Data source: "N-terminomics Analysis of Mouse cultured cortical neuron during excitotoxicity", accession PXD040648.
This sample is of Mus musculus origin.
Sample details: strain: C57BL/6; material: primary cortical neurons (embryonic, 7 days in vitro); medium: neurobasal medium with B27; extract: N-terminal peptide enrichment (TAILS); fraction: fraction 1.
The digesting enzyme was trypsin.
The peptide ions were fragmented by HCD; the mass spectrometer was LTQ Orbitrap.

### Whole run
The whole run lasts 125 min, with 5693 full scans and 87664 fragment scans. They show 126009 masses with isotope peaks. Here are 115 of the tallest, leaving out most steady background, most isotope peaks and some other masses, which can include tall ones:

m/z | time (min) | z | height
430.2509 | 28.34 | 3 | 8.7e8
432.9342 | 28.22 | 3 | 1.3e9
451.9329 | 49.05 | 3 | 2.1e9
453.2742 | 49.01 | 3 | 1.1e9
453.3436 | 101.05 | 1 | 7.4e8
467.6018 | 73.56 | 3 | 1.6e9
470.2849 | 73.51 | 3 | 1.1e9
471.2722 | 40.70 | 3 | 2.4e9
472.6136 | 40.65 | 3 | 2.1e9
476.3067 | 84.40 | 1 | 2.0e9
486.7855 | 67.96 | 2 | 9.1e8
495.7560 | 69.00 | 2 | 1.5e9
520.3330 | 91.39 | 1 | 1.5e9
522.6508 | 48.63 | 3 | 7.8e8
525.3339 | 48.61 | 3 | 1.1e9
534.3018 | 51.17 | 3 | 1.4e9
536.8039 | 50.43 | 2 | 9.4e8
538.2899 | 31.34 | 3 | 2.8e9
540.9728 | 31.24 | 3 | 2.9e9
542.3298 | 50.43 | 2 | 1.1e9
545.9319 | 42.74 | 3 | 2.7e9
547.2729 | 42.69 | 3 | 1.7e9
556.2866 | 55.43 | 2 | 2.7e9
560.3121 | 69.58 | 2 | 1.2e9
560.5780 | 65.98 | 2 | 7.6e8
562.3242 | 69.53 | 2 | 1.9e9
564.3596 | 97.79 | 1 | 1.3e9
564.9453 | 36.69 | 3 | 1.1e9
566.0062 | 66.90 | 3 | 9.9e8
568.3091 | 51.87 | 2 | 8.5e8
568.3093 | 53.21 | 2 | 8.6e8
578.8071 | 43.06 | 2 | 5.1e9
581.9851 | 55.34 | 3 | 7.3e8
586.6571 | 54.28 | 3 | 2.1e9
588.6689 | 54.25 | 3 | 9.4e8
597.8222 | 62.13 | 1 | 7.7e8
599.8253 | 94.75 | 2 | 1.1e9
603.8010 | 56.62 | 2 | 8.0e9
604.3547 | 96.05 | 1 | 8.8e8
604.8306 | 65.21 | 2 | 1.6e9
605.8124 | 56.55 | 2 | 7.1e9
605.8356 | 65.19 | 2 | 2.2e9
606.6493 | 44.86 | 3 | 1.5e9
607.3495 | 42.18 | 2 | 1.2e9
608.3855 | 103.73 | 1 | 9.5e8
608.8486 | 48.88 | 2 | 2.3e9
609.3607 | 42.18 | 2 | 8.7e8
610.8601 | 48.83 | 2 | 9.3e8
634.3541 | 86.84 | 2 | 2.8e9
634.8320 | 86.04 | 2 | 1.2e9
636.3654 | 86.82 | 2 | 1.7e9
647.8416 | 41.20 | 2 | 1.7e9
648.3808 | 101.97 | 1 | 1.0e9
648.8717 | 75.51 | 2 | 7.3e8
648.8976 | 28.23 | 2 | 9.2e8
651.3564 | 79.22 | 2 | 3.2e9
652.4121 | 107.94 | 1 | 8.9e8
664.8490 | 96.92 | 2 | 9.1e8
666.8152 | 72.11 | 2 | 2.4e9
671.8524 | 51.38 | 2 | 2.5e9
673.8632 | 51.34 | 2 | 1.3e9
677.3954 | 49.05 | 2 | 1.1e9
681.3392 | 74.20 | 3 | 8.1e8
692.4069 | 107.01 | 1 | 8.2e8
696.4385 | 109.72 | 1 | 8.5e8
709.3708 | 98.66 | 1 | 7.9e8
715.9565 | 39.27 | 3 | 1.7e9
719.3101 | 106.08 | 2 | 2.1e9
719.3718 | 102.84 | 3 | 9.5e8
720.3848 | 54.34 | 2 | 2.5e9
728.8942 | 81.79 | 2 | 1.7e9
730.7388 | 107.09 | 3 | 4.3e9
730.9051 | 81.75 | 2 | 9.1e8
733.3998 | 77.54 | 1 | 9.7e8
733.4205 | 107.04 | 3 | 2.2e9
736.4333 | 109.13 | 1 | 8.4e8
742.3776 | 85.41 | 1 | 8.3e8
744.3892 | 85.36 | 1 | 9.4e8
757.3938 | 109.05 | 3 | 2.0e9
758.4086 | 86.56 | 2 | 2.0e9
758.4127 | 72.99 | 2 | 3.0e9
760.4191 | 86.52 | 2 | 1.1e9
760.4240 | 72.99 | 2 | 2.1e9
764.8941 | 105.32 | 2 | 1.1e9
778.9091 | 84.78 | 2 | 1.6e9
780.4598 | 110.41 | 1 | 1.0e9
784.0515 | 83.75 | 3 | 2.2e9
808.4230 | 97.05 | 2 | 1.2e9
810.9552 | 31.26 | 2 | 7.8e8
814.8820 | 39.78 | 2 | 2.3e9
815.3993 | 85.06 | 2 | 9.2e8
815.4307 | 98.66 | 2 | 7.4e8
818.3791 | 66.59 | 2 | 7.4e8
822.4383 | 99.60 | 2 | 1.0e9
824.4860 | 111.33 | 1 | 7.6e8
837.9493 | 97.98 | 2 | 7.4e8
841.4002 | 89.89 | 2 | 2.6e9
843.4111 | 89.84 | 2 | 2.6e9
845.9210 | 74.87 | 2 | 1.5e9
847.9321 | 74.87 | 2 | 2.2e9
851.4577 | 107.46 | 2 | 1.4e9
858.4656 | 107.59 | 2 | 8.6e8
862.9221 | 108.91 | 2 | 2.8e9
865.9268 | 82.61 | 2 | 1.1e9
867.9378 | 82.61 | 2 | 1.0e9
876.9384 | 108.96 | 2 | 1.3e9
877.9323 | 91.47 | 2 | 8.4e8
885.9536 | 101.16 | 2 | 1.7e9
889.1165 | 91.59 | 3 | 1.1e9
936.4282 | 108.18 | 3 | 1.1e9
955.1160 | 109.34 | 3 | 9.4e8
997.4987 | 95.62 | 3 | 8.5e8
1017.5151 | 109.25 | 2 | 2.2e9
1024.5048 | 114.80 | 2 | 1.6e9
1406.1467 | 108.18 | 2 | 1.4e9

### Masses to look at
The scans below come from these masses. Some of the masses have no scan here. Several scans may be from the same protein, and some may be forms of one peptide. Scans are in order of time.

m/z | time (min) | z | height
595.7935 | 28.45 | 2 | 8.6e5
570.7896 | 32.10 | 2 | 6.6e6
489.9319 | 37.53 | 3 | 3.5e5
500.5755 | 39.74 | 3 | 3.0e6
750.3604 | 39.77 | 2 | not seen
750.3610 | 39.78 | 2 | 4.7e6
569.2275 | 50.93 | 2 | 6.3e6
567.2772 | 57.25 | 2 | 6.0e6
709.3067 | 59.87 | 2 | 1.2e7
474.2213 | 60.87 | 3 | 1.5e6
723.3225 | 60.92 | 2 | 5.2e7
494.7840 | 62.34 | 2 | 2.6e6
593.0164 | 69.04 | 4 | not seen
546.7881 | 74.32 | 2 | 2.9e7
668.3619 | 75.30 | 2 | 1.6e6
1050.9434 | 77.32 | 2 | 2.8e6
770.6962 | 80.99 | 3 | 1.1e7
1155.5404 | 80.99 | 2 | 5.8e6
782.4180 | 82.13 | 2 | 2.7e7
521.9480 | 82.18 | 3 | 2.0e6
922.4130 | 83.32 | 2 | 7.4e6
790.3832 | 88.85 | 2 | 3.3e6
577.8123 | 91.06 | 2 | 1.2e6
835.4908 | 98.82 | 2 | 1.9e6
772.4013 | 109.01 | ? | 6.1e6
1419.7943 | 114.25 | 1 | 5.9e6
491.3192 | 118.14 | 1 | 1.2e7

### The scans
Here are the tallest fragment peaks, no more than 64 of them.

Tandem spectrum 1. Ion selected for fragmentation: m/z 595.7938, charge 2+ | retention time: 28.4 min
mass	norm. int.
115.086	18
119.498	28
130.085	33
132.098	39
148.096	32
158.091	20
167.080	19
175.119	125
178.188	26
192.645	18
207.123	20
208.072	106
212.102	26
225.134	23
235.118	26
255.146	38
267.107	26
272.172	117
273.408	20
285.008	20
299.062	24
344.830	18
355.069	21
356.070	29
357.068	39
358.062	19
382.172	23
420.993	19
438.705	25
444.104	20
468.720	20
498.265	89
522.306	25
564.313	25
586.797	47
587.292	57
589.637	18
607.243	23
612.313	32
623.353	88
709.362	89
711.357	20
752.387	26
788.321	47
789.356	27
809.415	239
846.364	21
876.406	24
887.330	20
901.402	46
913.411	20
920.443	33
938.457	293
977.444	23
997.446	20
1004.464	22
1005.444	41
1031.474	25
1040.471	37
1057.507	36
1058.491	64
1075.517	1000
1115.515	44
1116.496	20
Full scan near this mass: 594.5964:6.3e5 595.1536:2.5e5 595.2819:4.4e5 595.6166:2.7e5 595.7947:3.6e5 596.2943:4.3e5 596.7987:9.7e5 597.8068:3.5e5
Candidates: {"[Dimethyl]-SHEGETAYIR": "fairly high, 90%"}
From: Serine/arginine-rich splicing factor 1 (Srsf1, Q6PDM2)
What each peak is:
m/z 175.119: y1 +R
m/z 522.306: y4 +AYI
m/z 623.353: y5 +T
m/z 752.387: y6 +E
m/z 809.415: y7 +G
m/z 938.457: y8 +E
m/z 1075.517: y9 +H
m/z 382.172: b3 +[Dimethyl]-SHE
m/z 158.091: y1-NH3
m/z 920.443: y8-H2O
m/z 1057.507: y9-H2O
m/z 1058.491: y9-NH3
m/z 235.118: b2-H2O
m/z 225.134: a2
m/z 267.107: internal HE

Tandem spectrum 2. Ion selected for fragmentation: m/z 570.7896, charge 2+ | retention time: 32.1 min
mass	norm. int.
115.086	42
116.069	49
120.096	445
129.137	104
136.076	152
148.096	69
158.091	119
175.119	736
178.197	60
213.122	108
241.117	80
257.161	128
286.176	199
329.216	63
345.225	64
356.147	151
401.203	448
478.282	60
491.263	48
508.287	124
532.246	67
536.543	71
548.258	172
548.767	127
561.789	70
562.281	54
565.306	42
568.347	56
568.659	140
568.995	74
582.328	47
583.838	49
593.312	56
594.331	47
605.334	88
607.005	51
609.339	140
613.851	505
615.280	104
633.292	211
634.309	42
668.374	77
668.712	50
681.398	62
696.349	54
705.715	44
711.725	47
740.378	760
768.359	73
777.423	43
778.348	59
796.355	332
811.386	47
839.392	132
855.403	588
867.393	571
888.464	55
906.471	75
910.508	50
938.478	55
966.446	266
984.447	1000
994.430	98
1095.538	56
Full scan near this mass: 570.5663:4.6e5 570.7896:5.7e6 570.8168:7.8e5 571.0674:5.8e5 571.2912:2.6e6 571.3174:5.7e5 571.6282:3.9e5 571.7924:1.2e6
Candidates: {"[Dimethyl]-KEDMTYAVR": "medium, 80%", "K[Dimethyl]EDMTYAVR": "very low, 10%"}
From: Serine/arginine-rich splicing factor 1 (Srsf1, Q6PDM2)
What each peak is for the leading candidate:
m/z 175.119: y1 +R
m/z 345.225: y3 +AV
m/z 508.287: y4 +Y
m/z 609.339: y5 +T
m/z 740.378: y6 +M
m/z 855.403: y7 +D
m/z 984.447: y8 +E
m/z 286.176: b2 +[Dimethyl]-KE
m/z 401.203: b3 +D
m/z 532.246: b4 +M
m/z 633.292: b5 +T
m/z 796.355: b6 +Y
m/z 867.393: b7 +A
m/z 158.091: y1-NH3
m/z 257.161: y2-NH3
m/z 491.263: y4-NH3
m/z 615.280: b5-H2O
m/z 778.348: b6-H2O
m/z 129.137: a1
m/z 768.359: a6
m/z 839.392: a7
m/z 561.789: precursor-H2O++
m/z 562.281: precursor-NH3++
m/z 136.076: Y immonium

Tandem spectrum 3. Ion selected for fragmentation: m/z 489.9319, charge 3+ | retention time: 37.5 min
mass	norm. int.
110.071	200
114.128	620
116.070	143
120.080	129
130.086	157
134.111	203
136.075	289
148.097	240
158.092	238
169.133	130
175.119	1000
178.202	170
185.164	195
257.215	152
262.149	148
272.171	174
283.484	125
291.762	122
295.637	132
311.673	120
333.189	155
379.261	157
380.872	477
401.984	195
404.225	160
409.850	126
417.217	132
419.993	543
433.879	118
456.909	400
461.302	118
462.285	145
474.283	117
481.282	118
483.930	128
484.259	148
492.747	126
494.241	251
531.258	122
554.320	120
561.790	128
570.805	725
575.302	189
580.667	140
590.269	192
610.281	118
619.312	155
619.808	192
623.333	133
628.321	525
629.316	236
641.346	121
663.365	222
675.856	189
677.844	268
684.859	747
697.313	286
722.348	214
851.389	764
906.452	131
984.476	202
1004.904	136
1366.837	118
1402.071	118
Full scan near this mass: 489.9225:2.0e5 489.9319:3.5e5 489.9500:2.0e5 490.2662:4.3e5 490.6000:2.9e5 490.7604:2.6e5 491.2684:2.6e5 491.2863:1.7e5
Candidates: {"VLDK[Dimethyl]MK[Dimethyl]SFC[Carbamidomethyl]QR": "fairly high, 90%"}
From: Glucose-6-phosphate isomerase (Gpi, P06745)
What each peak is:
m/z 175.119: y1 +R
m/z 610.281: y4 +FC[Carbamidomethyl]Q
m/z 697.313: y5 +S
m/z 984.476: y7 +MK[Dimethyl]
m/z 492.747: y7++
m/z 570.805: y8++ +K[Dimethyl]
m/z 380.872: y8+++
m/z 628.321: y9++ +D
m/z 684.859: y10++ +L
m/z 456.909: y10+++
m/z 158.092: y1-NH3
m/z 561.790: y8-H2O++
m/z 619.312: y9-H2O++
m/z 619.808: y9-NH3++
m/z 675.856: y10-H2O++
m/z 185.164: a2
m/z 483.930: precursor-H2O+++
m/z 484.259: precursor-NH3+++
m/z 120.080: F immonium

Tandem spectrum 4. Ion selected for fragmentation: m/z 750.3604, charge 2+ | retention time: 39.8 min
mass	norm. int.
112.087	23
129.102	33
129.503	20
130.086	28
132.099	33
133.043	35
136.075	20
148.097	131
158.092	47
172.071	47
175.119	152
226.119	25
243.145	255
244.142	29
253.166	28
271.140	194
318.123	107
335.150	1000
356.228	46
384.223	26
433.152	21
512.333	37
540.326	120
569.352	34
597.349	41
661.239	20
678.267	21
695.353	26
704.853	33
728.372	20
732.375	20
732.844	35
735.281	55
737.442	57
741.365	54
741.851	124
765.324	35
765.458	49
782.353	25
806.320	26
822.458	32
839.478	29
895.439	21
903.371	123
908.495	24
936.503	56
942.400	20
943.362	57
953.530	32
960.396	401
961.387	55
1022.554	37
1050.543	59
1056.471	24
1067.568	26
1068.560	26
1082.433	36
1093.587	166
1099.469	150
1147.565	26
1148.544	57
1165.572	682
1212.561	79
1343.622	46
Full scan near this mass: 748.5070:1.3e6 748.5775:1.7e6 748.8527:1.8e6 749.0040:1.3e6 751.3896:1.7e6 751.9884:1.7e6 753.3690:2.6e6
Candidates: {"GGGVIRGPAGNNDC[Carbamidomethyl]R": "high, 99%"}
From: Serine/arginine-rich splicing factor 1 (Srsf1, Q6PDM2)
What each peak is:
m/z 175.119: y1 +R
m/z 335.150: y2 +C[Carbamidomethyl]
m/z 678.267: y5 +NND
m/z 735.281: y6 +G
m/z 806.320: y7 +A
m/z 903.371: y8 +P
m/z 960.396: y9 +G
m/z 172.071: b3 +GGG
m/z 271.140: b4 +V
m/z 384.223: b5 +I
m/z 540.326: b6 +R
m/z 597.349: b7 +G
m/z 822.458: b10 +PAG
m/z 936.503: b11 +N
m/z 1050.543: b12 +N
m/z 1165.572: b13 +D
m/z 158.092: y1-NH3
m/z 318.123: y2-NH3
m/z 433.152: y3-NH3
m/z 661.239: y5-NH3
m/z 943.362: y9-NH3
m/z 1099.469: y10-NH3
m/z 1212.561: y11-NH3
m/z 1147.565: b13-H2O
m/z 1148.544: b13-NH3
m/z 243.145: a4
m/z 356.228: a5
m/z 512.333: a6
m/z 569.352: a7
m/z 1022.554: a12
m/z 741.851: precursor-NH3++
m/z 226.119: internal GPA
m/z 112.087: R-NH3 immonium
m/z 133.043: C(cam) immonium

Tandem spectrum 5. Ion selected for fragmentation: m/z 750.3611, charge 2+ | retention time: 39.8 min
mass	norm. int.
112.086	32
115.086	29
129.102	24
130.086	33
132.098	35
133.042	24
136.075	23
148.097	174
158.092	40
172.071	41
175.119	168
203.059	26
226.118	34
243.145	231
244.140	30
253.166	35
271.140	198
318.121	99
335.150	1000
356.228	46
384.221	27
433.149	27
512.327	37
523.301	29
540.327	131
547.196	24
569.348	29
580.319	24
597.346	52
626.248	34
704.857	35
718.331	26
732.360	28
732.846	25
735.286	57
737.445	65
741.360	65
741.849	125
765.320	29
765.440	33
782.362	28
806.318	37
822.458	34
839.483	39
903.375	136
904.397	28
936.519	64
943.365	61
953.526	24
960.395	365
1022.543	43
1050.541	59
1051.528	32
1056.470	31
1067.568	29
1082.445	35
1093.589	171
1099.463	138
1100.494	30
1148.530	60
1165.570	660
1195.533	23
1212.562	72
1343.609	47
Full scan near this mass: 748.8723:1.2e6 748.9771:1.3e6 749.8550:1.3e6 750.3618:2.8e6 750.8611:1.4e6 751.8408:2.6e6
Same precursor as scan 4 and at about the same time. The peaks in common include that scan's b12, b13, y1, y2, y6, y7, y8 and y9.
Candidates: {"GGGVIRGPAGNNDC[Carbamidomethyl]R": "high, 99%"}
From: Serine/arginine-rich splicing factor 1 (Srsf1, Q6PDM2)
What each peak is:
m/z 175.119: y1 +R
m/z 335.150: y2 +C[Carbamidomethyl]
m/z 735.286: y6
m/z 806.318: y7 +A
m/z 903.375: y8 +P
m/z 960.395: y9 +G
m/z 172.071: b3 +GGG
m/z 271.140: b4 +V
m/z 384.221: b5 +I
m/z 540.327: b6 +R
m/z 597.346: b7 +G
m/z 765.440: b9 +PA
m/z 822.458: b10 +G
m/z 1050.541: b12 +NN
m/z 1165.570: b13 +D
m/z 158.092: y1-NH3
m/z 318.121: y2-NH3
m/z 433.149: y3-NH3
m/z 547.196: y4-NH3
m/z 943.365: y9-NH3
m/z 1099.463: y10-NH3
m/z 1212.562: y11-NH3
m/z 523.301: b6-NH3
m/z 580.319: b7-NH3
m/z 243.145: a4
m/z 356.228: a5
m/z 512.327: a6
m/z 569.348: a7
m/z 737.445: a9
m/z 1022.543: a12
m/z 741.360: precursor-H2O++
m/z 741.849: precursor-NH3++
m/z 226.118: internal GPA
m/z 112.086: R-NH3 immonium
m/z 133.042: C(cam) immonium

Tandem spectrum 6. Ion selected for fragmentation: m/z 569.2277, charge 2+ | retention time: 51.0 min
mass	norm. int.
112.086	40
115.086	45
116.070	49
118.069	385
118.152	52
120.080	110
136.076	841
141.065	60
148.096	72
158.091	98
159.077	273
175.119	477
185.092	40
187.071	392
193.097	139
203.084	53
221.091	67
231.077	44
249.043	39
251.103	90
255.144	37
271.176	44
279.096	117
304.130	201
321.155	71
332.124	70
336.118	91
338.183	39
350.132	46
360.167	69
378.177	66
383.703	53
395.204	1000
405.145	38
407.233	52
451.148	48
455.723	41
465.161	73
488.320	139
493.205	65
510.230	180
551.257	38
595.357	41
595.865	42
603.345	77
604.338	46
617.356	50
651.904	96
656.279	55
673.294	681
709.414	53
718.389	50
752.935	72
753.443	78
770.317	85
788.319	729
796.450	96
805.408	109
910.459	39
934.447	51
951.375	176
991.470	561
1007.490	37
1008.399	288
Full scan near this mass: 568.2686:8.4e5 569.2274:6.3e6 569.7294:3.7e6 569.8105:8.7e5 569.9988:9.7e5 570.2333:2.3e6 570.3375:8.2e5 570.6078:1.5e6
Candidates: no confident match

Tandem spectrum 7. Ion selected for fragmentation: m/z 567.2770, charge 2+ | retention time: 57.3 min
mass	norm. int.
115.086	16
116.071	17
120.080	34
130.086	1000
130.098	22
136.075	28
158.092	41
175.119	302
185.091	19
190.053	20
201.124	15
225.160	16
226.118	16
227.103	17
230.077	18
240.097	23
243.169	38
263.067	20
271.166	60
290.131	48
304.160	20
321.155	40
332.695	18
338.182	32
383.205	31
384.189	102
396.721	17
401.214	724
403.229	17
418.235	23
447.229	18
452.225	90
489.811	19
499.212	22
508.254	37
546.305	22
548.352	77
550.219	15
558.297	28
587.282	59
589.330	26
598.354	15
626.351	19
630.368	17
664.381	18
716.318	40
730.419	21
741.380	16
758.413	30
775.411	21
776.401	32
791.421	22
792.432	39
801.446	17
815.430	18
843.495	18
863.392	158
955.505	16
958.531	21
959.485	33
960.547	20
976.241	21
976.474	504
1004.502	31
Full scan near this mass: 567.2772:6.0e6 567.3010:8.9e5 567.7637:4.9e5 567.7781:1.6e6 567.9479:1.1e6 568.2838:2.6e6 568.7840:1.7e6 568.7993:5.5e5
Candidates: {"[Dimethyl]-ELFEADPER": "fairly high, 90%"}
From: Glucose-6-phosphate isomerase (Gpi, P06745)
What each peak is:
m/z 175.119: y1 +R
m/z 304.160: y2 +E
m/z 401.214: y3 +P
m/z 587.282: y5 +AD
m/z 716.318: y6 +E
m/z 863.392: y7 +F
m/z 976.474: y8 +L
m/z 271.166: b2 +[Dimethyl]-EL
m/z 418.235: b3 +F
m/z 158.092: y1-NH3
m/z 383.205: y3-H2O
m/z 384.189: y3-NH3
m/z 499.212: y4-NH3
m/z 130.086: a1
m/z 243.169: a2
m/z 227.103: internal PE
m/z 120.080: F immonium

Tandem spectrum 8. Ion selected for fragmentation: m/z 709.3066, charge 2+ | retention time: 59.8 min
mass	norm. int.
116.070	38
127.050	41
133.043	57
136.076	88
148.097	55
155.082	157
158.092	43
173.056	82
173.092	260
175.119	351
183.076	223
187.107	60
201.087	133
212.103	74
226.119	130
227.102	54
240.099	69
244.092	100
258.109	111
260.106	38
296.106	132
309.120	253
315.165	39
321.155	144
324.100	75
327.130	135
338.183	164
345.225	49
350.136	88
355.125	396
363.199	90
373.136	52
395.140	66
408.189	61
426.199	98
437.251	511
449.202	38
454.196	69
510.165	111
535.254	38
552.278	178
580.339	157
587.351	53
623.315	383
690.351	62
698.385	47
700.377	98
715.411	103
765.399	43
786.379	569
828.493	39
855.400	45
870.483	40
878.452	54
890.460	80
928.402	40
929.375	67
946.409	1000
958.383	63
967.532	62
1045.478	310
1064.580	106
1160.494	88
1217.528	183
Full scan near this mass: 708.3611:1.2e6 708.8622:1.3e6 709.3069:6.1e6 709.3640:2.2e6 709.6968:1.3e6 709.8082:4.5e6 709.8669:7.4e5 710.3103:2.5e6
Candidates: {"EAGDVC[Carbamidomethyl]YADVYR": "high, 99%"}
From: Serine/arginine-rich splicing factor 1 (Srsf1, Q6PDM2)
What each peak is:
m/z 175.119: y1 +R
m/z 338.183: y2 +Y
m/z 437.251: y3 +V
m/z 552.278: y4 +D
m/z 623.315: y5 +A
m/z 786.379: y6 +Y
m/z 946.409: y7 +C[Carbamidomethyl]
m/z 1045.478: y8 +V
m/z 1217.528: y10 +GD
m/z 201.087: b2 +EA
m/z 258.109: b3 +G
m/z 373.136: b4 +D
m/z 158.092: y1-NH3
m/z 321.155: y2-NH3
m/z 535.254: y4-NH3
m/z 928.402: y7-H2O
m/z 929.375: y7-NH3
m/z 183.076: b2-H2O
m/z 240.099: b3-H2O
m/z 355.125: b4-H2O
m/z 454.196: b5-H2O
m/z 173.092: a2
m/z 173.056: internal GD
m/z 244.092: internal AGD
m/z 260.106: internal VC[Carbamidomethyl]
m/z 296.106: internal C[Carbamidomethyl]Y-CO
m/z 324.100: internal C[Carbamidomethyl]Y
m/z 350.136: internal YAD
m/z 395.140: internal C[Carbamidomethyl]YA
m/z 449.202: internal YADV
m/z 510.165: internal C[Carbamidomethyl]YAD
m/z 133.043: C(cam) immonium
m/z 136.076: Y immonium

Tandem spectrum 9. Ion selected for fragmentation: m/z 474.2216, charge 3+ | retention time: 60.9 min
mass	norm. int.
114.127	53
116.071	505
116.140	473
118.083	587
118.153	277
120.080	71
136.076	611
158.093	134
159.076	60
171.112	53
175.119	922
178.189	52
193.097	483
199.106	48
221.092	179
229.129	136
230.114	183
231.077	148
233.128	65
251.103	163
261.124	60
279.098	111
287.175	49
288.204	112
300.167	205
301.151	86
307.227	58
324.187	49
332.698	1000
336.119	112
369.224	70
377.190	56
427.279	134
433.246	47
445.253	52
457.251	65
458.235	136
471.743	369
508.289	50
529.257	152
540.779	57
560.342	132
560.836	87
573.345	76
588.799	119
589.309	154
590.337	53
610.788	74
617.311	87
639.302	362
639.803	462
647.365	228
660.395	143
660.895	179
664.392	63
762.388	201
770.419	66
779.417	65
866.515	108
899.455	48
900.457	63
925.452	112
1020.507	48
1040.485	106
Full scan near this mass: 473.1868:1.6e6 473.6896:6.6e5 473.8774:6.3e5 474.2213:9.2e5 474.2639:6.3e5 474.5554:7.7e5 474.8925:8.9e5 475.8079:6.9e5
Candidates: {"[Dimethyl]-DGYDYDGYRLR": "fairly high, 90%"}
From: Serine/arginine-rich splicing factor 1 (Srsf1, Q6PDM2)
What each peak is:
m/z 175.119: y1 +R
m/z 288.204: y2 +L
m/z 664.392: y5 +GYR
m/z 332.698: y5++
m/z 779.417: y6 +D
m/z 471.743: y7++ +Y
m/z 529.257: y8++ +D
m/z 610.788: y9++ +Y
m/z 639.302: y10++ +G
m/z 158.093: y1-NH3
m/z 427.279: y3-NH3
m/z 590.337: y4-NH3
m/z 647.365: y5-NH3
m/z 324.187: y5-NH3++
m/z 762.388: y6-NH3
m/z 925.452: y7-NH3
m/z 1040.485: y8-NH3
m/z 116.071: a1
m/z 193.097: internal GY-CO
m/z 221.092: internal GY
m/z 251.103: internal YD-CO
m/z 279.098: internal YD
m/z 336.119: internal GYD
m/z 377.190: internal GYR
m/z 136.076: Y immonium
m/z 639.803: y10++ iso1

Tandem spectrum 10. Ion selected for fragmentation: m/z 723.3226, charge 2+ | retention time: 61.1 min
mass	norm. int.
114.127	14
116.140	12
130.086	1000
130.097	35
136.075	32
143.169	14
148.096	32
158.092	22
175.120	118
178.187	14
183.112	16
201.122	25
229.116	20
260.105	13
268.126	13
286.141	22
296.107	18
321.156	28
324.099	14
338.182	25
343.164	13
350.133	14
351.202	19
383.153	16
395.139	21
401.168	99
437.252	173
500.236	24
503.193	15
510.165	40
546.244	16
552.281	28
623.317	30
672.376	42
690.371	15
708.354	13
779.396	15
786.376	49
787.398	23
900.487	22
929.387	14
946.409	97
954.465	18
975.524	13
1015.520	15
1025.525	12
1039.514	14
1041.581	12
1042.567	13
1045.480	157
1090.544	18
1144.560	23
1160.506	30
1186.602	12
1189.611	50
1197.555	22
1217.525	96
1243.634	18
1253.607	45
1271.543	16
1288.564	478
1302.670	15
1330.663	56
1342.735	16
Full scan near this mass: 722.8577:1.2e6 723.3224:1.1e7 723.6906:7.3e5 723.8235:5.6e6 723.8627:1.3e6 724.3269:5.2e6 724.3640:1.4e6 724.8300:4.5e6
Against scan 8, the neutral mass is about 28.03 Da heavier. The peaks in common include scan 8's y2, y3, y4, y5, y6, y7, y8 and y10. Shifted by that mass: scan 8's b2 to 229.116, b3 to 286.141, b4 to 401.168.
Candidates: {"[Dimethyl]-EAGDVC[Carbamidomethyl]YADVYR": "fairly high, 90%"}
From: Serine/arginine-rich splicing factor 1 (Srsf1, Q6PDM2)
What each peak is:
m/z 175.120: y1 +R
m/z 338.182: y2 +Y
m/z 437.252: y3 +V
m/z 552.281: y4 +D
m/z 623.317: y5 +A
m/z 786.376: y6 +Y
m/z 946.409: y7 +C[Carbamidomethyl]
m/z 1045.480: y8 +V
m/z 1160.506: y9 +D
m/z 1217.525: y10 +G
m/z 1288.564: y11 +A
m/z 229.116: b2 +[Dimethyl]-EA
m/z 286.141: b3 +G
m/z 401.168: b4 +D
m/z 500.236: b5 +V
m/z 158.092: y1-NH3
m/z 321.156: y2-NH3
m/z 929.387: y7-NH3
m/z 268.126: b3-H2O
m/z 383.153: b4-H2O
m/z 130.086: a1
m/z 201.122: a2
m/z 260.105: internal VC[Carbamidomethyl]
m/z 296.107: internal C[Carbamidomethyl]Y-CO
m/z 324.099: internal C[Carbamidomethyl]Y
m/z 343.164: internal AGDV
m/z 350.133: internal YAD
m/z 395.139: internal C[Carbamidomethyl]YA
m/z 510.165: internal C[Carbamidomethyl]YAD
m/z 136.075: Y immonium

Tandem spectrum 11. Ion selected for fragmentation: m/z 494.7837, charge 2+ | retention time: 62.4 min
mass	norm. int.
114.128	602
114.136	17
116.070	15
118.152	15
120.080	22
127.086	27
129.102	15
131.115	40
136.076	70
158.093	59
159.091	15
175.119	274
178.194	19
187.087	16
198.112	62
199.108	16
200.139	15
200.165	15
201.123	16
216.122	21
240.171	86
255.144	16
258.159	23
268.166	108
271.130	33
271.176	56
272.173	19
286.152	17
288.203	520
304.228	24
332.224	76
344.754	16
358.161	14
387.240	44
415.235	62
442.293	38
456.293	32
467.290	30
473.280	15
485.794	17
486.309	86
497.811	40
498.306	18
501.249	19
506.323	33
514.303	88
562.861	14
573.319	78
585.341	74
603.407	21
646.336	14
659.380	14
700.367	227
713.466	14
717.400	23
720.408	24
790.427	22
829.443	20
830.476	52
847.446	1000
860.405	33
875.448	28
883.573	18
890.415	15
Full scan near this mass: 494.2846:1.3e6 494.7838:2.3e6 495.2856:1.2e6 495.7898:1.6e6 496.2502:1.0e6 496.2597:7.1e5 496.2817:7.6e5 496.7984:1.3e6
Candidates: {"[Dimethyl]-IGMSVNALR": "fairly high, 90%"}
From: Transcription elongation factor A protein 1 (Tcea1, P10711)
What each peak is:
m/z 175.119: y1 +R
m/z 288.203: y2 +L
m/z 473.280: y4 +NA
m/z 659.380: y6 +SV
m/z 790.427: y7 +M
m/z 847.446: y8 +G
m/z 158.093: y1-NH3
m/z 271.176: y2-NH3
m/z 829.443: y8-H2O
m/z 114.128: a1

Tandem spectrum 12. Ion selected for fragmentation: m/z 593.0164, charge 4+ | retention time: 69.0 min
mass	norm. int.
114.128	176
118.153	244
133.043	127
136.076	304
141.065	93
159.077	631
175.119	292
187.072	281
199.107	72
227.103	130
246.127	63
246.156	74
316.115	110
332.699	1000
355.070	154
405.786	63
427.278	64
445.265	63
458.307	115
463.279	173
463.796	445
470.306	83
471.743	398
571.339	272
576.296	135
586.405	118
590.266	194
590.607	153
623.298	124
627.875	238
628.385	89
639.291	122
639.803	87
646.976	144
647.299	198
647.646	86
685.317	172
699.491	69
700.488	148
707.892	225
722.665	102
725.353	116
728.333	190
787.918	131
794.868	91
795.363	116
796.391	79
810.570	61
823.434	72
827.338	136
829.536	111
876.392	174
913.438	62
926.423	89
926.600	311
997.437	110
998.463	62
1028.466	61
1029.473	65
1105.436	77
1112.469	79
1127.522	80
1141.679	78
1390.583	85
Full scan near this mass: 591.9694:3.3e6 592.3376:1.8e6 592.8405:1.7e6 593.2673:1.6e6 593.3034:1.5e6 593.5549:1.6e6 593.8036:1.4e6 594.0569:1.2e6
Against scan 9, the neutral mass is about 948.39 Da heavier. Recurring here: scan 9's y1, y5++ and y7++.
Candidates: {"DAEDAVYGRDGYDYDGYRLR": "high, 99%"}
From: Serine/arginine-rich splicing factor 1 (Srsf1, Q6PDM2)
What each peak is:
m/z 175.119: y1 +R
m/z 332.699: y5++
m/z 471.743: y7++ +YD
m/z 623.298: y15+++
m/z 646.976: y16+++ +A
m/z 685.317: y17+++ +D
m/z 728.333: y18+++ +E
m/z 1127.522: y19++ +A
m/z 187.072: b2 +DA
m/z 316.115: b3 +E
m/z 427.278: y3-NH3
m/z 794.868: y13-NH3++
m/z 876.392: y14-NH3++
m/z 159.077: a2
m/z 136.076: Y immonium
m/z 795.363: y13-NH3++ iso1

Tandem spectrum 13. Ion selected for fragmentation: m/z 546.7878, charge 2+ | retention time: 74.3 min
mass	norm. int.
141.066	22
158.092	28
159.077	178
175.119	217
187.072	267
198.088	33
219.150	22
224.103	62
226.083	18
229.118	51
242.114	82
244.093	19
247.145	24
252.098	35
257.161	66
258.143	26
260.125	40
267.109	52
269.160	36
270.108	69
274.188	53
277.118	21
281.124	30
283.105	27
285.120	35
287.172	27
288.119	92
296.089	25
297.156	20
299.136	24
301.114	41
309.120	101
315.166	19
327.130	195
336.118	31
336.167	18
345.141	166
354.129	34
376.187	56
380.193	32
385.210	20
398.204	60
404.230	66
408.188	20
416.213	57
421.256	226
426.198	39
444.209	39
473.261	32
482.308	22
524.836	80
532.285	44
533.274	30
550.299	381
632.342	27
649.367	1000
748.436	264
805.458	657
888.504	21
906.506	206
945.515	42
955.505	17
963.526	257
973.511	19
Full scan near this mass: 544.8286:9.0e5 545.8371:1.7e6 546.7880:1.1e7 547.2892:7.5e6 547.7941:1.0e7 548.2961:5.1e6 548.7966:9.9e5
Candidates: no reliable match

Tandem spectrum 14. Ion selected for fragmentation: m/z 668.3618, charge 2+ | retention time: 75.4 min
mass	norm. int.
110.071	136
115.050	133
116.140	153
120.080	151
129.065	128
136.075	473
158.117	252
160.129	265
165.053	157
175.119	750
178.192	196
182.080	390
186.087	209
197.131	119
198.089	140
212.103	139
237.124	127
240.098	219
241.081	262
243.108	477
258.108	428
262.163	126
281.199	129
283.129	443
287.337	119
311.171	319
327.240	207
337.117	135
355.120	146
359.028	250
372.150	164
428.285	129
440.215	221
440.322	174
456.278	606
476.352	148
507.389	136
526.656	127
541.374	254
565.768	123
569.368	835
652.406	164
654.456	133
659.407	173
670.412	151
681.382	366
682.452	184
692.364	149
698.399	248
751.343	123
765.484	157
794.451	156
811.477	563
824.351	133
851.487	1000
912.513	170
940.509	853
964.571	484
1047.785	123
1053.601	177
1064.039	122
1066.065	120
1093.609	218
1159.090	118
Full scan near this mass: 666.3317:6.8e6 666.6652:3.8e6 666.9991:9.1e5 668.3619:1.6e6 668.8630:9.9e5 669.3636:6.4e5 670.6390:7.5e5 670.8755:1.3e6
Candidates: {"GGQELGLK[Dimethyl]EITY": "fairly high, 90%"}
From: Leucine carboxyl methyltransferase 1 (Lcmt1, A2RTH5)
What each peak is:
m/z 182.080: y1 +Y
m/z 283.129: y2 +T
m/z 681.382: y5 +K[Dimethyl]EI
m/z 851.487: y7 +GL
m/z 964.571: y8 +L
m/z 1093.609: y9 +E
m/z 115.050: b2 +GG
m/z 243.108: b3 +Q
m/z 372.150: b4 +E
m/z 940.509: b9
m/z 1053.601: b10 +I
m/z 355.120: b4-NH3
m/z 912.513: a9
m/z 327.240: internal GLK[Dimethyl]
m/z 440.322: internal LGLK[Dimethyl]
m/z 456.278: internal GLK[Dimethyl]E
m/z 136.075: Y immonium

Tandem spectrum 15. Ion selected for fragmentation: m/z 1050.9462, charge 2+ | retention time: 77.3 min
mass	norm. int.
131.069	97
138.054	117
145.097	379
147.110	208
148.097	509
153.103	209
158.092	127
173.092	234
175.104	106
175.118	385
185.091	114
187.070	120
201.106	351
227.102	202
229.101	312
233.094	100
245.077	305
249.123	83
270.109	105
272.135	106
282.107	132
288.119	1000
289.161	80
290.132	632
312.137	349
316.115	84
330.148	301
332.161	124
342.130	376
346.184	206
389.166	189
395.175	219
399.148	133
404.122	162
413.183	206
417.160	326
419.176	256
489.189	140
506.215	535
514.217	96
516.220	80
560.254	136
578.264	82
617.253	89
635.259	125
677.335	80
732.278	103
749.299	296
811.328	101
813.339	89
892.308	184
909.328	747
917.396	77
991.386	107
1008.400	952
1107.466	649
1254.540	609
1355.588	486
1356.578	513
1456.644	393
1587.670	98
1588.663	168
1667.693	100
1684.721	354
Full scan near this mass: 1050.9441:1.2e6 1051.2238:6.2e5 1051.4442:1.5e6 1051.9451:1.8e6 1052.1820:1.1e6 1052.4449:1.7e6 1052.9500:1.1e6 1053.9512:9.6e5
Candidates: unassigned

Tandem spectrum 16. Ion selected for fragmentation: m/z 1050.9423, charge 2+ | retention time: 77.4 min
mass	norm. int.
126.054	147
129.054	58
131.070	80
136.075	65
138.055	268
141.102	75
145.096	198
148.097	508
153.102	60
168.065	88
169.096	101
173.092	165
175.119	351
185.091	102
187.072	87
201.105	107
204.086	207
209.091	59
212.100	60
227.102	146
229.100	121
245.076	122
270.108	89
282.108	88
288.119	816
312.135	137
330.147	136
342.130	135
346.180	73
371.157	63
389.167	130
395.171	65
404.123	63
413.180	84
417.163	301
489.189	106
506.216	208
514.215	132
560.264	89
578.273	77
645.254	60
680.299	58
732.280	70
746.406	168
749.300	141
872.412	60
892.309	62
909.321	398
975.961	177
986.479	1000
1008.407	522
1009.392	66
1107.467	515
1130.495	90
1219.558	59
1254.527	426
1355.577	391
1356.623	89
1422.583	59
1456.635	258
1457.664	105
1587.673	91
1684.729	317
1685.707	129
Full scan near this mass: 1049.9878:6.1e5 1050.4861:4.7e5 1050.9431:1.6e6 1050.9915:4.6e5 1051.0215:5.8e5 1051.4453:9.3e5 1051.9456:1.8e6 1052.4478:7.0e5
Candidates: no peptide assigned

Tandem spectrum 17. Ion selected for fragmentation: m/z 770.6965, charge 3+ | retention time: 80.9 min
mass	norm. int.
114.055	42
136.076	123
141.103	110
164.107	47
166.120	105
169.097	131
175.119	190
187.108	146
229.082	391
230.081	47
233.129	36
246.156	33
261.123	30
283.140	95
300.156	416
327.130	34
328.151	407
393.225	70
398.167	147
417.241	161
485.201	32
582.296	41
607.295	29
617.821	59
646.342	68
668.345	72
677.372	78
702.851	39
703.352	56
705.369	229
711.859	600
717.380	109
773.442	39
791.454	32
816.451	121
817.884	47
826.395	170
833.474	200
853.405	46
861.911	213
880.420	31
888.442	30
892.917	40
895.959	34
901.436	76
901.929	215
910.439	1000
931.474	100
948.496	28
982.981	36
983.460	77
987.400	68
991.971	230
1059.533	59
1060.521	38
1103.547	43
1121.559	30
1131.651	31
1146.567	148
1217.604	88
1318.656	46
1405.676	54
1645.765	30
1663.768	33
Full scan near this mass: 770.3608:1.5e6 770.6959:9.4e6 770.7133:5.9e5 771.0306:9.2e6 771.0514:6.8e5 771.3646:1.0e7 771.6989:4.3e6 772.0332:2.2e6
Candidates: {"[Acetyl]-ADVYPANDSTASQDVANRFAR": "high, 99%"}
From: Protein kinase C alpha type (Prkca, P20444)
What each peak is:
m/z 175.119: y1 +R
m/z 246.156: y2 +A
m/z 393.225: y3 +F
m/z 833.474: y7
m/z 417.241: y7++
m/z 948.496: y8 +D
m/z 582.296: y10++ +SQ
m/z 617.821: y11++ +A
m/z 668.345: y12++ +T
m/z 711.859: y13++ +S
m/z 826.395: y15++ +ND
m/z 861.911: y16++ +A
m/z 910.439: y17++ +P
m/z 991.971: y18++ +Y
m/z 114.055: b1 +[Acetyl]-A
m/z 229.082: b2 +D
m/z 328.151: b3 +V
m/z 646.342: y5-NH3
m/z 717.380: y6-NH3
m/z 816.451: y7-NH3
m/z 931.474: y8-NH3
m/z 1059.533: y9-NH3
m/z 1146.567: y10-NH3
m/z 1217.604: y11-NH3
m/z 1318.656: y12-NH3
m/z 1405.676: y13-NH3
m/z 702.851: y13-H2O++
m/z 703.352: y13-NH3++
m/z 817.884: y15-NH3++
m/z 853.405: y16-NH3++
m/z 901.436: y17-H2O++
m/z 901.929: y17-NH3++
m/z 983.460: y18-NH3++
m/z 300.156: a3
m/z 141.103: internal PA-CO
m/z 169.097: internal PA
m/z 233.129: internal YP-CO
m/z 261.123: internal YP
m/z 283.140: internal PAN
m/z 398.167: internal PAND
m/z 485.201: internal PANDS
m/z 136.076: Y immonium

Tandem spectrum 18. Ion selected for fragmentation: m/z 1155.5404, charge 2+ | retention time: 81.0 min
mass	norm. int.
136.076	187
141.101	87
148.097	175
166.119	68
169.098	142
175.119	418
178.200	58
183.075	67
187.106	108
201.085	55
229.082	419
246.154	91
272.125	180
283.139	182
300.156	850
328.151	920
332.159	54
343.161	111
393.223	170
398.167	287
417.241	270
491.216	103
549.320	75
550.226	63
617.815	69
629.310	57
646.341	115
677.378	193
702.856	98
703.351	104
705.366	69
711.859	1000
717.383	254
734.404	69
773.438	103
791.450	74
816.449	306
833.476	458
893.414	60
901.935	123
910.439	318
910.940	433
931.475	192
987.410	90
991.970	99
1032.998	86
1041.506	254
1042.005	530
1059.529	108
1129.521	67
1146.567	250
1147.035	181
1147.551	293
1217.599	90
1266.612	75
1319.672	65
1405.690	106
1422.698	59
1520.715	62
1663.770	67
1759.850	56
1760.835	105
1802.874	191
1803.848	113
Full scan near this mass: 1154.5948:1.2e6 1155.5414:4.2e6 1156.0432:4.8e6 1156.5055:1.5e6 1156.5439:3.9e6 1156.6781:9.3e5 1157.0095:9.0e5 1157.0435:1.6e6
The same neutral mass as scan 17, at another charge and at about the same time. The peaks in common include scan 17's y1, y2, y3, y7, y11++, y13++, y17++ and y18++.
Candidates: {"[Acetyl]-ADVYPANDSTASQDVANRFAR": "high, 99%"}
From: Protein kinase C alpha type (Prkca, P20444)
What each peak is:
m/z 175.119: y1 +R
m/z 246.154: y2 +A
m/z 393.223: y3 +F
m/z 549.320: y4 +R
m/z 734.404: y6 +AN
m/z 833.476: y7 +V
m/z 617.815: y11++
m/z 1422.698: y13 +ST
m/z 711.859: y13++
m/z 910.439: y17++
m/z 991.970: y18++ +Y
m/z 1041.506: y19++ +V
m/z 229.082: b2 +[Acetyl]-AD
m/z 328.151: b3 +V
m/z 491.216: b4 +Y
m/z 646.341: y5-NH3
m/z 717.383: y6-NH3
m/z 816.449: y7-NH3
m/z 931.475: y8-NH3
m/z 1059.529: y9-NH3
m/z 1146.567: y10-NH3
m/z 1217.599: y11-NH3
m/z 1405.690: y13-NH3
m/z 702.856: y13-H2O++
m/z 703.351: y13-NH3++
m/z 1520.715: y14-NH3
m/z 901.935: y17-NH3++
m/z 1032.998: y19-NH3++
m/z 201.085: a2
m/z 300.156: a3
m/z 1147.035: precursor-NH3++
m/z 141.101: internal PA-CO
m/z 169.098: internal PA
m/z 283.139: internal PAN
m/z 332.159: internal YPA
m/z 343.161: internal QDV
m/z 398.167: internal PAND
m/z 136.076: Y immonium
m/z 910.940: y17++ iso1
m/z 1042.005: y19++ iso1

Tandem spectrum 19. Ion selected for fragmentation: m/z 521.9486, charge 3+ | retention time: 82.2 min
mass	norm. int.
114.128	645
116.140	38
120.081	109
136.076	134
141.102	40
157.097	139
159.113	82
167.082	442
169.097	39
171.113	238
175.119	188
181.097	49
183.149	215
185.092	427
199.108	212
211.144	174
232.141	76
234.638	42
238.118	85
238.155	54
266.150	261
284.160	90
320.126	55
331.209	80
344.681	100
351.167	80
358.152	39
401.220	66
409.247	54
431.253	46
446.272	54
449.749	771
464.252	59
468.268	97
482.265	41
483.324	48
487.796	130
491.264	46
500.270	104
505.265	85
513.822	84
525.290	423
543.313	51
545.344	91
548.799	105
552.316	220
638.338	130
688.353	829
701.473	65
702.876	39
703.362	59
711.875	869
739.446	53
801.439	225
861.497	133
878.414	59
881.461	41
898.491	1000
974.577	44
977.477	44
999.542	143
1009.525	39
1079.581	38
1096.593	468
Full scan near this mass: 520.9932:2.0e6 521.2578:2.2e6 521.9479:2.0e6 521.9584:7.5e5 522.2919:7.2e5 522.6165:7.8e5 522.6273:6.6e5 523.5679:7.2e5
Candidates: {"[Acetyl]-AAPSVPTPLYGHVGR": "high, 99%"}
From: Methyltransferase HEMK2 (Hemk2, Q6SKR2)
What each peak is:
m/z 175.119: y1 +R
m/z 232.141: y2 +G
m/z 331.209: y3 +V
m/z 468.268: y4 +H
m/z 234.638: y4++
m/z 525.290: y5 +G
m/z 688.353: y6 +Y
m/z 344.681: y6++
m/z 801.439: y7 +L
m/z 401.220: y7++
m/z 898.491: y8 +P
m/z 449.749: y8++
m/z 999.542: y9 +T
m/z 500.270: y9++
m/z 1096.593: y10 +P
m/z 548.799: y10++
m/z 185.092: b2 +[Acetyl]-AA
m/z 881.461: y8-NH3
m/z 491.264: y9-H2O++
m/z 167.082: b2-H2O
m/z 351.167: b4-H2O
m/z 157.097: a2
m/z 141.102: internal AP-CO
m/z 169.097: internal AP
m/z 171.113: internal PT-CO
m/z 181.097: internal PT-H2O
m/z 183.149: internal PL-CO
m/z 199.108: internal PT
m/z 211.144: internal PL
m/z 266.150: internal PSV-H2O
m/z 284.160: internal PSV
m/z 358.152: internal YGH
m/z 409.247: internal PTPL
m/z 482.265: internal PSVPT
m/z 136.076: Y immonium

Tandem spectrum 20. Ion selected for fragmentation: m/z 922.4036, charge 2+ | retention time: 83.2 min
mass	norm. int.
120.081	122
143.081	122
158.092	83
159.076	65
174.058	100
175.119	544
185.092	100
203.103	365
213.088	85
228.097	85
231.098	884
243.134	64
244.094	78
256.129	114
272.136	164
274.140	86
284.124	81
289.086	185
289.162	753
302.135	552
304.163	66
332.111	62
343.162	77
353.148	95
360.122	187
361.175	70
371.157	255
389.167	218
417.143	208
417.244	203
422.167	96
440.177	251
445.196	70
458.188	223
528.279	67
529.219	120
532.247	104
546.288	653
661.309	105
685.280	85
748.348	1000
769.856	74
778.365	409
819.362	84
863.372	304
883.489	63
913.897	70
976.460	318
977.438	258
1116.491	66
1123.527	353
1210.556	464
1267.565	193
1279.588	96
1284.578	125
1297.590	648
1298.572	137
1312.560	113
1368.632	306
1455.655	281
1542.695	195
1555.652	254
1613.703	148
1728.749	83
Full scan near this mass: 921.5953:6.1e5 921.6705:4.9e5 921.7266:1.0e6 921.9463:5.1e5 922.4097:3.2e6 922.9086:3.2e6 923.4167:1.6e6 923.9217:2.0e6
Candidates: {"[Acetyl]-MDAGFFRGTSAEQDNR": "high, 99%"}
From: Serine/arginine repetitive matrix protein 1 (Srrm1, Q52KI8)
What each peak is:
m/z 175.119: y1 +R
m/z 289.162: y2 +N
m/z 532.247: y4 +QD
m/z 819.362: y7 +SAE
m/z 778.365: y14++
m/z 174.058: b1 +[Acetyl]-M
m/z 289.086: b2 +D
m/z 360.122: b3 +A
m/z 417.143: b4 +G
m/z 1312.560: b12
m/z 1555.652: b14 +QD
m/z 158.092: y1-NH3
m/z 272.136: y2-NH3
m/z 769.856: y14-NH3++
m/z 913.897: precursor-NH3++
m/z 244.094: internal DAG
m/z 389.167: internal TSAE
m/z 120.081: F immonium

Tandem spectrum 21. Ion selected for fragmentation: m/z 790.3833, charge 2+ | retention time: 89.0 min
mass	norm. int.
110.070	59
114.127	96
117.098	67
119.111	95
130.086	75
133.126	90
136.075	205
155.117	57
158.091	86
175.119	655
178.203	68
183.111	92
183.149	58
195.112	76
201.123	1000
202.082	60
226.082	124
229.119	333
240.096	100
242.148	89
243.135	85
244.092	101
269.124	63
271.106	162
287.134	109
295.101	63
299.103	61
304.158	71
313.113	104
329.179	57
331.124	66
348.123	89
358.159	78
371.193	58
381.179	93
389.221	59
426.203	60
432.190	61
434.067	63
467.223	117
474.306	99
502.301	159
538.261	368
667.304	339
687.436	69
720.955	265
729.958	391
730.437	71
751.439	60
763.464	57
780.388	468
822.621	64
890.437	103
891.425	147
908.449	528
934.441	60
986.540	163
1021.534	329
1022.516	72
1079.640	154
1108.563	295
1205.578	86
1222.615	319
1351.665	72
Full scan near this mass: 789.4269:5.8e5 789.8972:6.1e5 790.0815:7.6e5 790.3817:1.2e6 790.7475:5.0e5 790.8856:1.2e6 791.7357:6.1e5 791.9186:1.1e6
Candidates: {"DLENSLQIEAYER": "high, 99%"}
From: Serine/threonine-protein kinase MRCK beta (Cdc42bpb, Q7TT50)
What each peak is:
m/z 175.119: y1 +R
m/z 304.158: y2 +E
m/z 467.223: y3 +Y
m/z 538.261: y4 +A
m/z 667.304: y5 +E
m/z 780.388: y6 +I
m/z 908.449: y7 +Q
m/z 1021.534: y8 +L
m/z 1108.563: y9 +S
m/z 1222.615: y10 +N
m/z 1351.665: y11 +E
m/z 229.119: b2 +DL
m/z 358.159: b3 +E
m/z 158.091: y1-NH3
m/z 287.134: y2-NH3
m/z 890.437: y7-H2O
m/z 891.425: y7-NH3
m/z 1205.578: y10-NH3
m/z 201.123: a2
m/z 202.082: internal NS
m/z 226.082: internal EN-H2O
m/z 242.148: internal LQ
m/z 243.135: internal LE
m/z 244.092: internal EN
m/z 313.113: internal ENS-H2O
m/z 329.179: internal SLQ
m/z 331.124: internal ENS
m/z 371.193: internal QIE
m/z 136.075: Y immonium

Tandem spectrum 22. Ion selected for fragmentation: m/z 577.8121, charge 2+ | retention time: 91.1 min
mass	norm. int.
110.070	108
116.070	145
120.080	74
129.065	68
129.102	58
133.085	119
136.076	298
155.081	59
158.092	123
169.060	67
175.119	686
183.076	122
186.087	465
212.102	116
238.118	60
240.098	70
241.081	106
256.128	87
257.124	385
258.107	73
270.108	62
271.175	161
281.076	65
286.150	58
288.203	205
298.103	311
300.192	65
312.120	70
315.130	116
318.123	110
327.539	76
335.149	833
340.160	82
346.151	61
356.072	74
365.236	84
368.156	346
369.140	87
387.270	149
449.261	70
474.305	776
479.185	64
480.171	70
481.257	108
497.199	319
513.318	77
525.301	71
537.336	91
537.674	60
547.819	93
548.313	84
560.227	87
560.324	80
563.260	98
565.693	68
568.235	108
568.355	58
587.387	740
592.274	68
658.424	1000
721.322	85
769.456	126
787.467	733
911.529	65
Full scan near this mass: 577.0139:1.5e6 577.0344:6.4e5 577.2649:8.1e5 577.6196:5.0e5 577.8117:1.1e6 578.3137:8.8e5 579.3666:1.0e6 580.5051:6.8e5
Candidates: {"[Gln->pyro-Glu]-QAGQEALSVLR": "high, 99%"}
From: Methyltransferase HEMK2 (Hemk2, Q6SKR2)
What each peak is:
m/z 175.119: y1 +R
m/z 288.203: y2 +L
m/z 387.270: y3 +V
m/z 474.305: y4 +S
m/z 587.387: y5 +L
m/z 658.424: y6 +A
m/z 787.467: y7 +E
m/z 183.076: b2 +[Gln->pyro-Glu]-QA
m/z 240.098: b3 +G
m/z 368.156: b4 +Q
m/z 497.199: b5 +E
m/z 568.235: b6 +A
m/z 158.092: y1-NH3
m/z 271.175: y2-NH3
m/z 769.456: y7-H2O
m/z 449.261: y8-H2O++
m/z 479.185: b5-H2O
m/z 480.171: b5-NH3
m/z 155.081: a2
m/z 212.102: a3
m/z 340.160: a4
m/z 129.065: internal AG
m/z 186.087: internal GQ
m/z 257.124: internal AGQ
m/z 258.107: internal QE
m/z 300.192: internal LSV
m/z 315.130: internal GQE

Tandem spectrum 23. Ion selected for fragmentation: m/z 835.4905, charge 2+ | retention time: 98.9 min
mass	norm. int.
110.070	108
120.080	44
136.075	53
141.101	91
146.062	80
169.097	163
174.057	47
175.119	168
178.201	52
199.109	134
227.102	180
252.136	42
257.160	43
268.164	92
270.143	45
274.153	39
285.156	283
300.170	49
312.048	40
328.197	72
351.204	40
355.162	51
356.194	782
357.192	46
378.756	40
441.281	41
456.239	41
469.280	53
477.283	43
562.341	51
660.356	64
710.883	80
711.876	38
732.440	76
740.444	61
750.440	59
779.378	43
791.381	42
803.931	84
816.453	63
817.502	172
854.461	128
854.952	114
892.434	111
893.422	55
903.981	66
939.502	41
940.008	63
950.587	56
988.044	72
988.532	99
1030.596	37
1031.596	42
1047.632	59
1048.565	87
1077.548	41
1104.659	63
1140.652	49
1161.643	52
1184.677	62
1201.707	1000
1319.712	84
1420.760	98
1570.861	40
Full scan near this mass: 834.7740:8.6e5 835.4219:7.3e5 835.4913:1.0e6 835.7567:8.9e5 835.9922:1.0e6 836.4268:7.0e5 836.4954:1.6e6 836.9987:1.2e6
Candidates: {"[Dimethyl]-AGQAIPGPPLGPILGQR": "fairly high, 90%"}
From: Large ribosomal subunit protein uL11m (Mrpl11, Q9CQF0)
What each peak is:
m/z 175.119: y1 +R
m/z 740.444: y7
m/z 950.587: y9 +PL
m/z 1047.632: y10 +P
m/z 1104.659: y11 +G
m/z 1201.707: y12 +P
m/z 285.156: b3 +[Dimethyl]-AGQ
m/z 356.194: b4 +A
m/z 469.280: b5 +I
m/z 1030.596: y10-NH3
m/z 1184.677: y12-NH3
m/z 257.160: a3
m/z 328.197: a4
m/z 441.281: a5
m/z 252.136: internal PGP
m/z 268.164: internal IPG
m/z 1031.596: y10-NH3 iso1

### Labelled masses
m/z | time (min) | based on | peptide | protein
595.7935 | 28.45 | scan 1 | [Dimethyl]-SHEGETAYIR | Srsf1
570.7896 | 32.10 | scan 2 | [Dimethyl]-KEDMTYAVR (site uncertain) | Srsf1
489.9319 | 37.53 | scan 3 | VLDK[Dimethyl]MK[Dimethyl]SFC[Carbamidomethyl]QR | Gpi
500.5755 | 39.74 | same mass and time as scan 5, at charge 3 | GGGVIRGPAGNNDC[Carbamidomethyl]R | Srsf1
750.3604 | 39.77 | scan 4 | GGGVIRGPAGNNDC[Carbamidomethyl]R | Srsf1
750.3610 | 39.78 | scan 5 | GGGVIRGPAGNNDC[Carbamidomethyl]R | Srsf1
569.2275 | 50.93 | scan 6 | unassigned | -
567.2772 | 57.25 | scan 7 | [Dimethyl]-ELFEADPER | Gpi
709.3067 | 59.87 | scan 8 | EAGDVC[Carbamidomethyl]YADVYR | Srsf1
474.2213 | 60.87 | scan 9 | [Dimethyl]-DGYDYDGYRLR | Srsf1
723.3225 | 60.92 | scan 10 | [Dimethyl]-EAGDVC[Carbamidomethyl]YADVYR | Srsf1
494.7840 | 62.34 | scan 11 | [Dimethyl]-IGMSVNALR | Tcea1
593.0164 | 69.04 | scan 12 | DAEDAVYGRDGYDYDGYRLR | Srsf1
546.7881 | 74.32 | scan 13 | unassigned | -
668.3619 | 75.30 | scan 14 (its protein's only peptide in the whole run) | GGQELGLK[Dimethyl]EITY | Lcmt1 (rests on one peptide)
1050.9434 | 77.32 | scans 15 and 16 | unassigned | -
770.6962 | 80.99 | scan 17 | [Acetyl]-ADVYPANDSTASQDVANRFAR | Prkca
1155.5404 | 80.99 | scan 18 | [Acetyl]-ADVYPANDSTASQDVANRFAR | Prkca
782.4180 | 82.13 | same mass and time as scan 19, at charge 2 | [Acetyl]-AAPSVPTPLYGHVGR | Hemk2
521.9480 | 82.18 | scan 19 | [Acetyl]-AAPSVPTPLYGHVGR | Hemk2
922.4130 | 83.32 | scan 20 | [Acetyl]-MDAGFFRGTSAEQDNR | Srrm1
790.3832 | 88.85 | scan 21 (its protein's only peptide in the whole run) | DLENSLQIEAYER | Cdc42bpb (rests on one peptide)
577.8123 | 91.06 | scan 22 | [Gln->pyro-Glu]-QAGQEALSVLR | Hemk2
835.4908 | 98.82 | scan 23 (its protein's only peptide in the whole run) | [Dimethyl]-AGQAIPGPPLGPILGQR | Mrpl11 (rests on one peptide)
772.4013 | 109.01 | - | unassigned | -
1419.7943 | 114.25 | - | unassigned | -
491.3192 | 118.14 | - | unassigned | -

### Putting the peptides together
- Scans 1, 2, 4, 5, 8, 9, 10 and 12: 6 peptides of Serine/arginine-rich splicing factor 1 (Srsf1, Q6PDM2). These scans cover residues 3-17, 66-85, 143-154, 165-173 and 182-191 of its 248 residues.
- Scans 3 and 7: 2 peptides of Glucose-6-phosphate isomerase (Gpi, P06745). These scans cover residues 28-36 and 125-135 of its 558 residues.
- Scans 19 and 22: 2 peptides of Methyltransferase HEMK2 (Hemk2, Q6SKR2). These scans cover residues 2-16 and 200-210 of its 214 residues.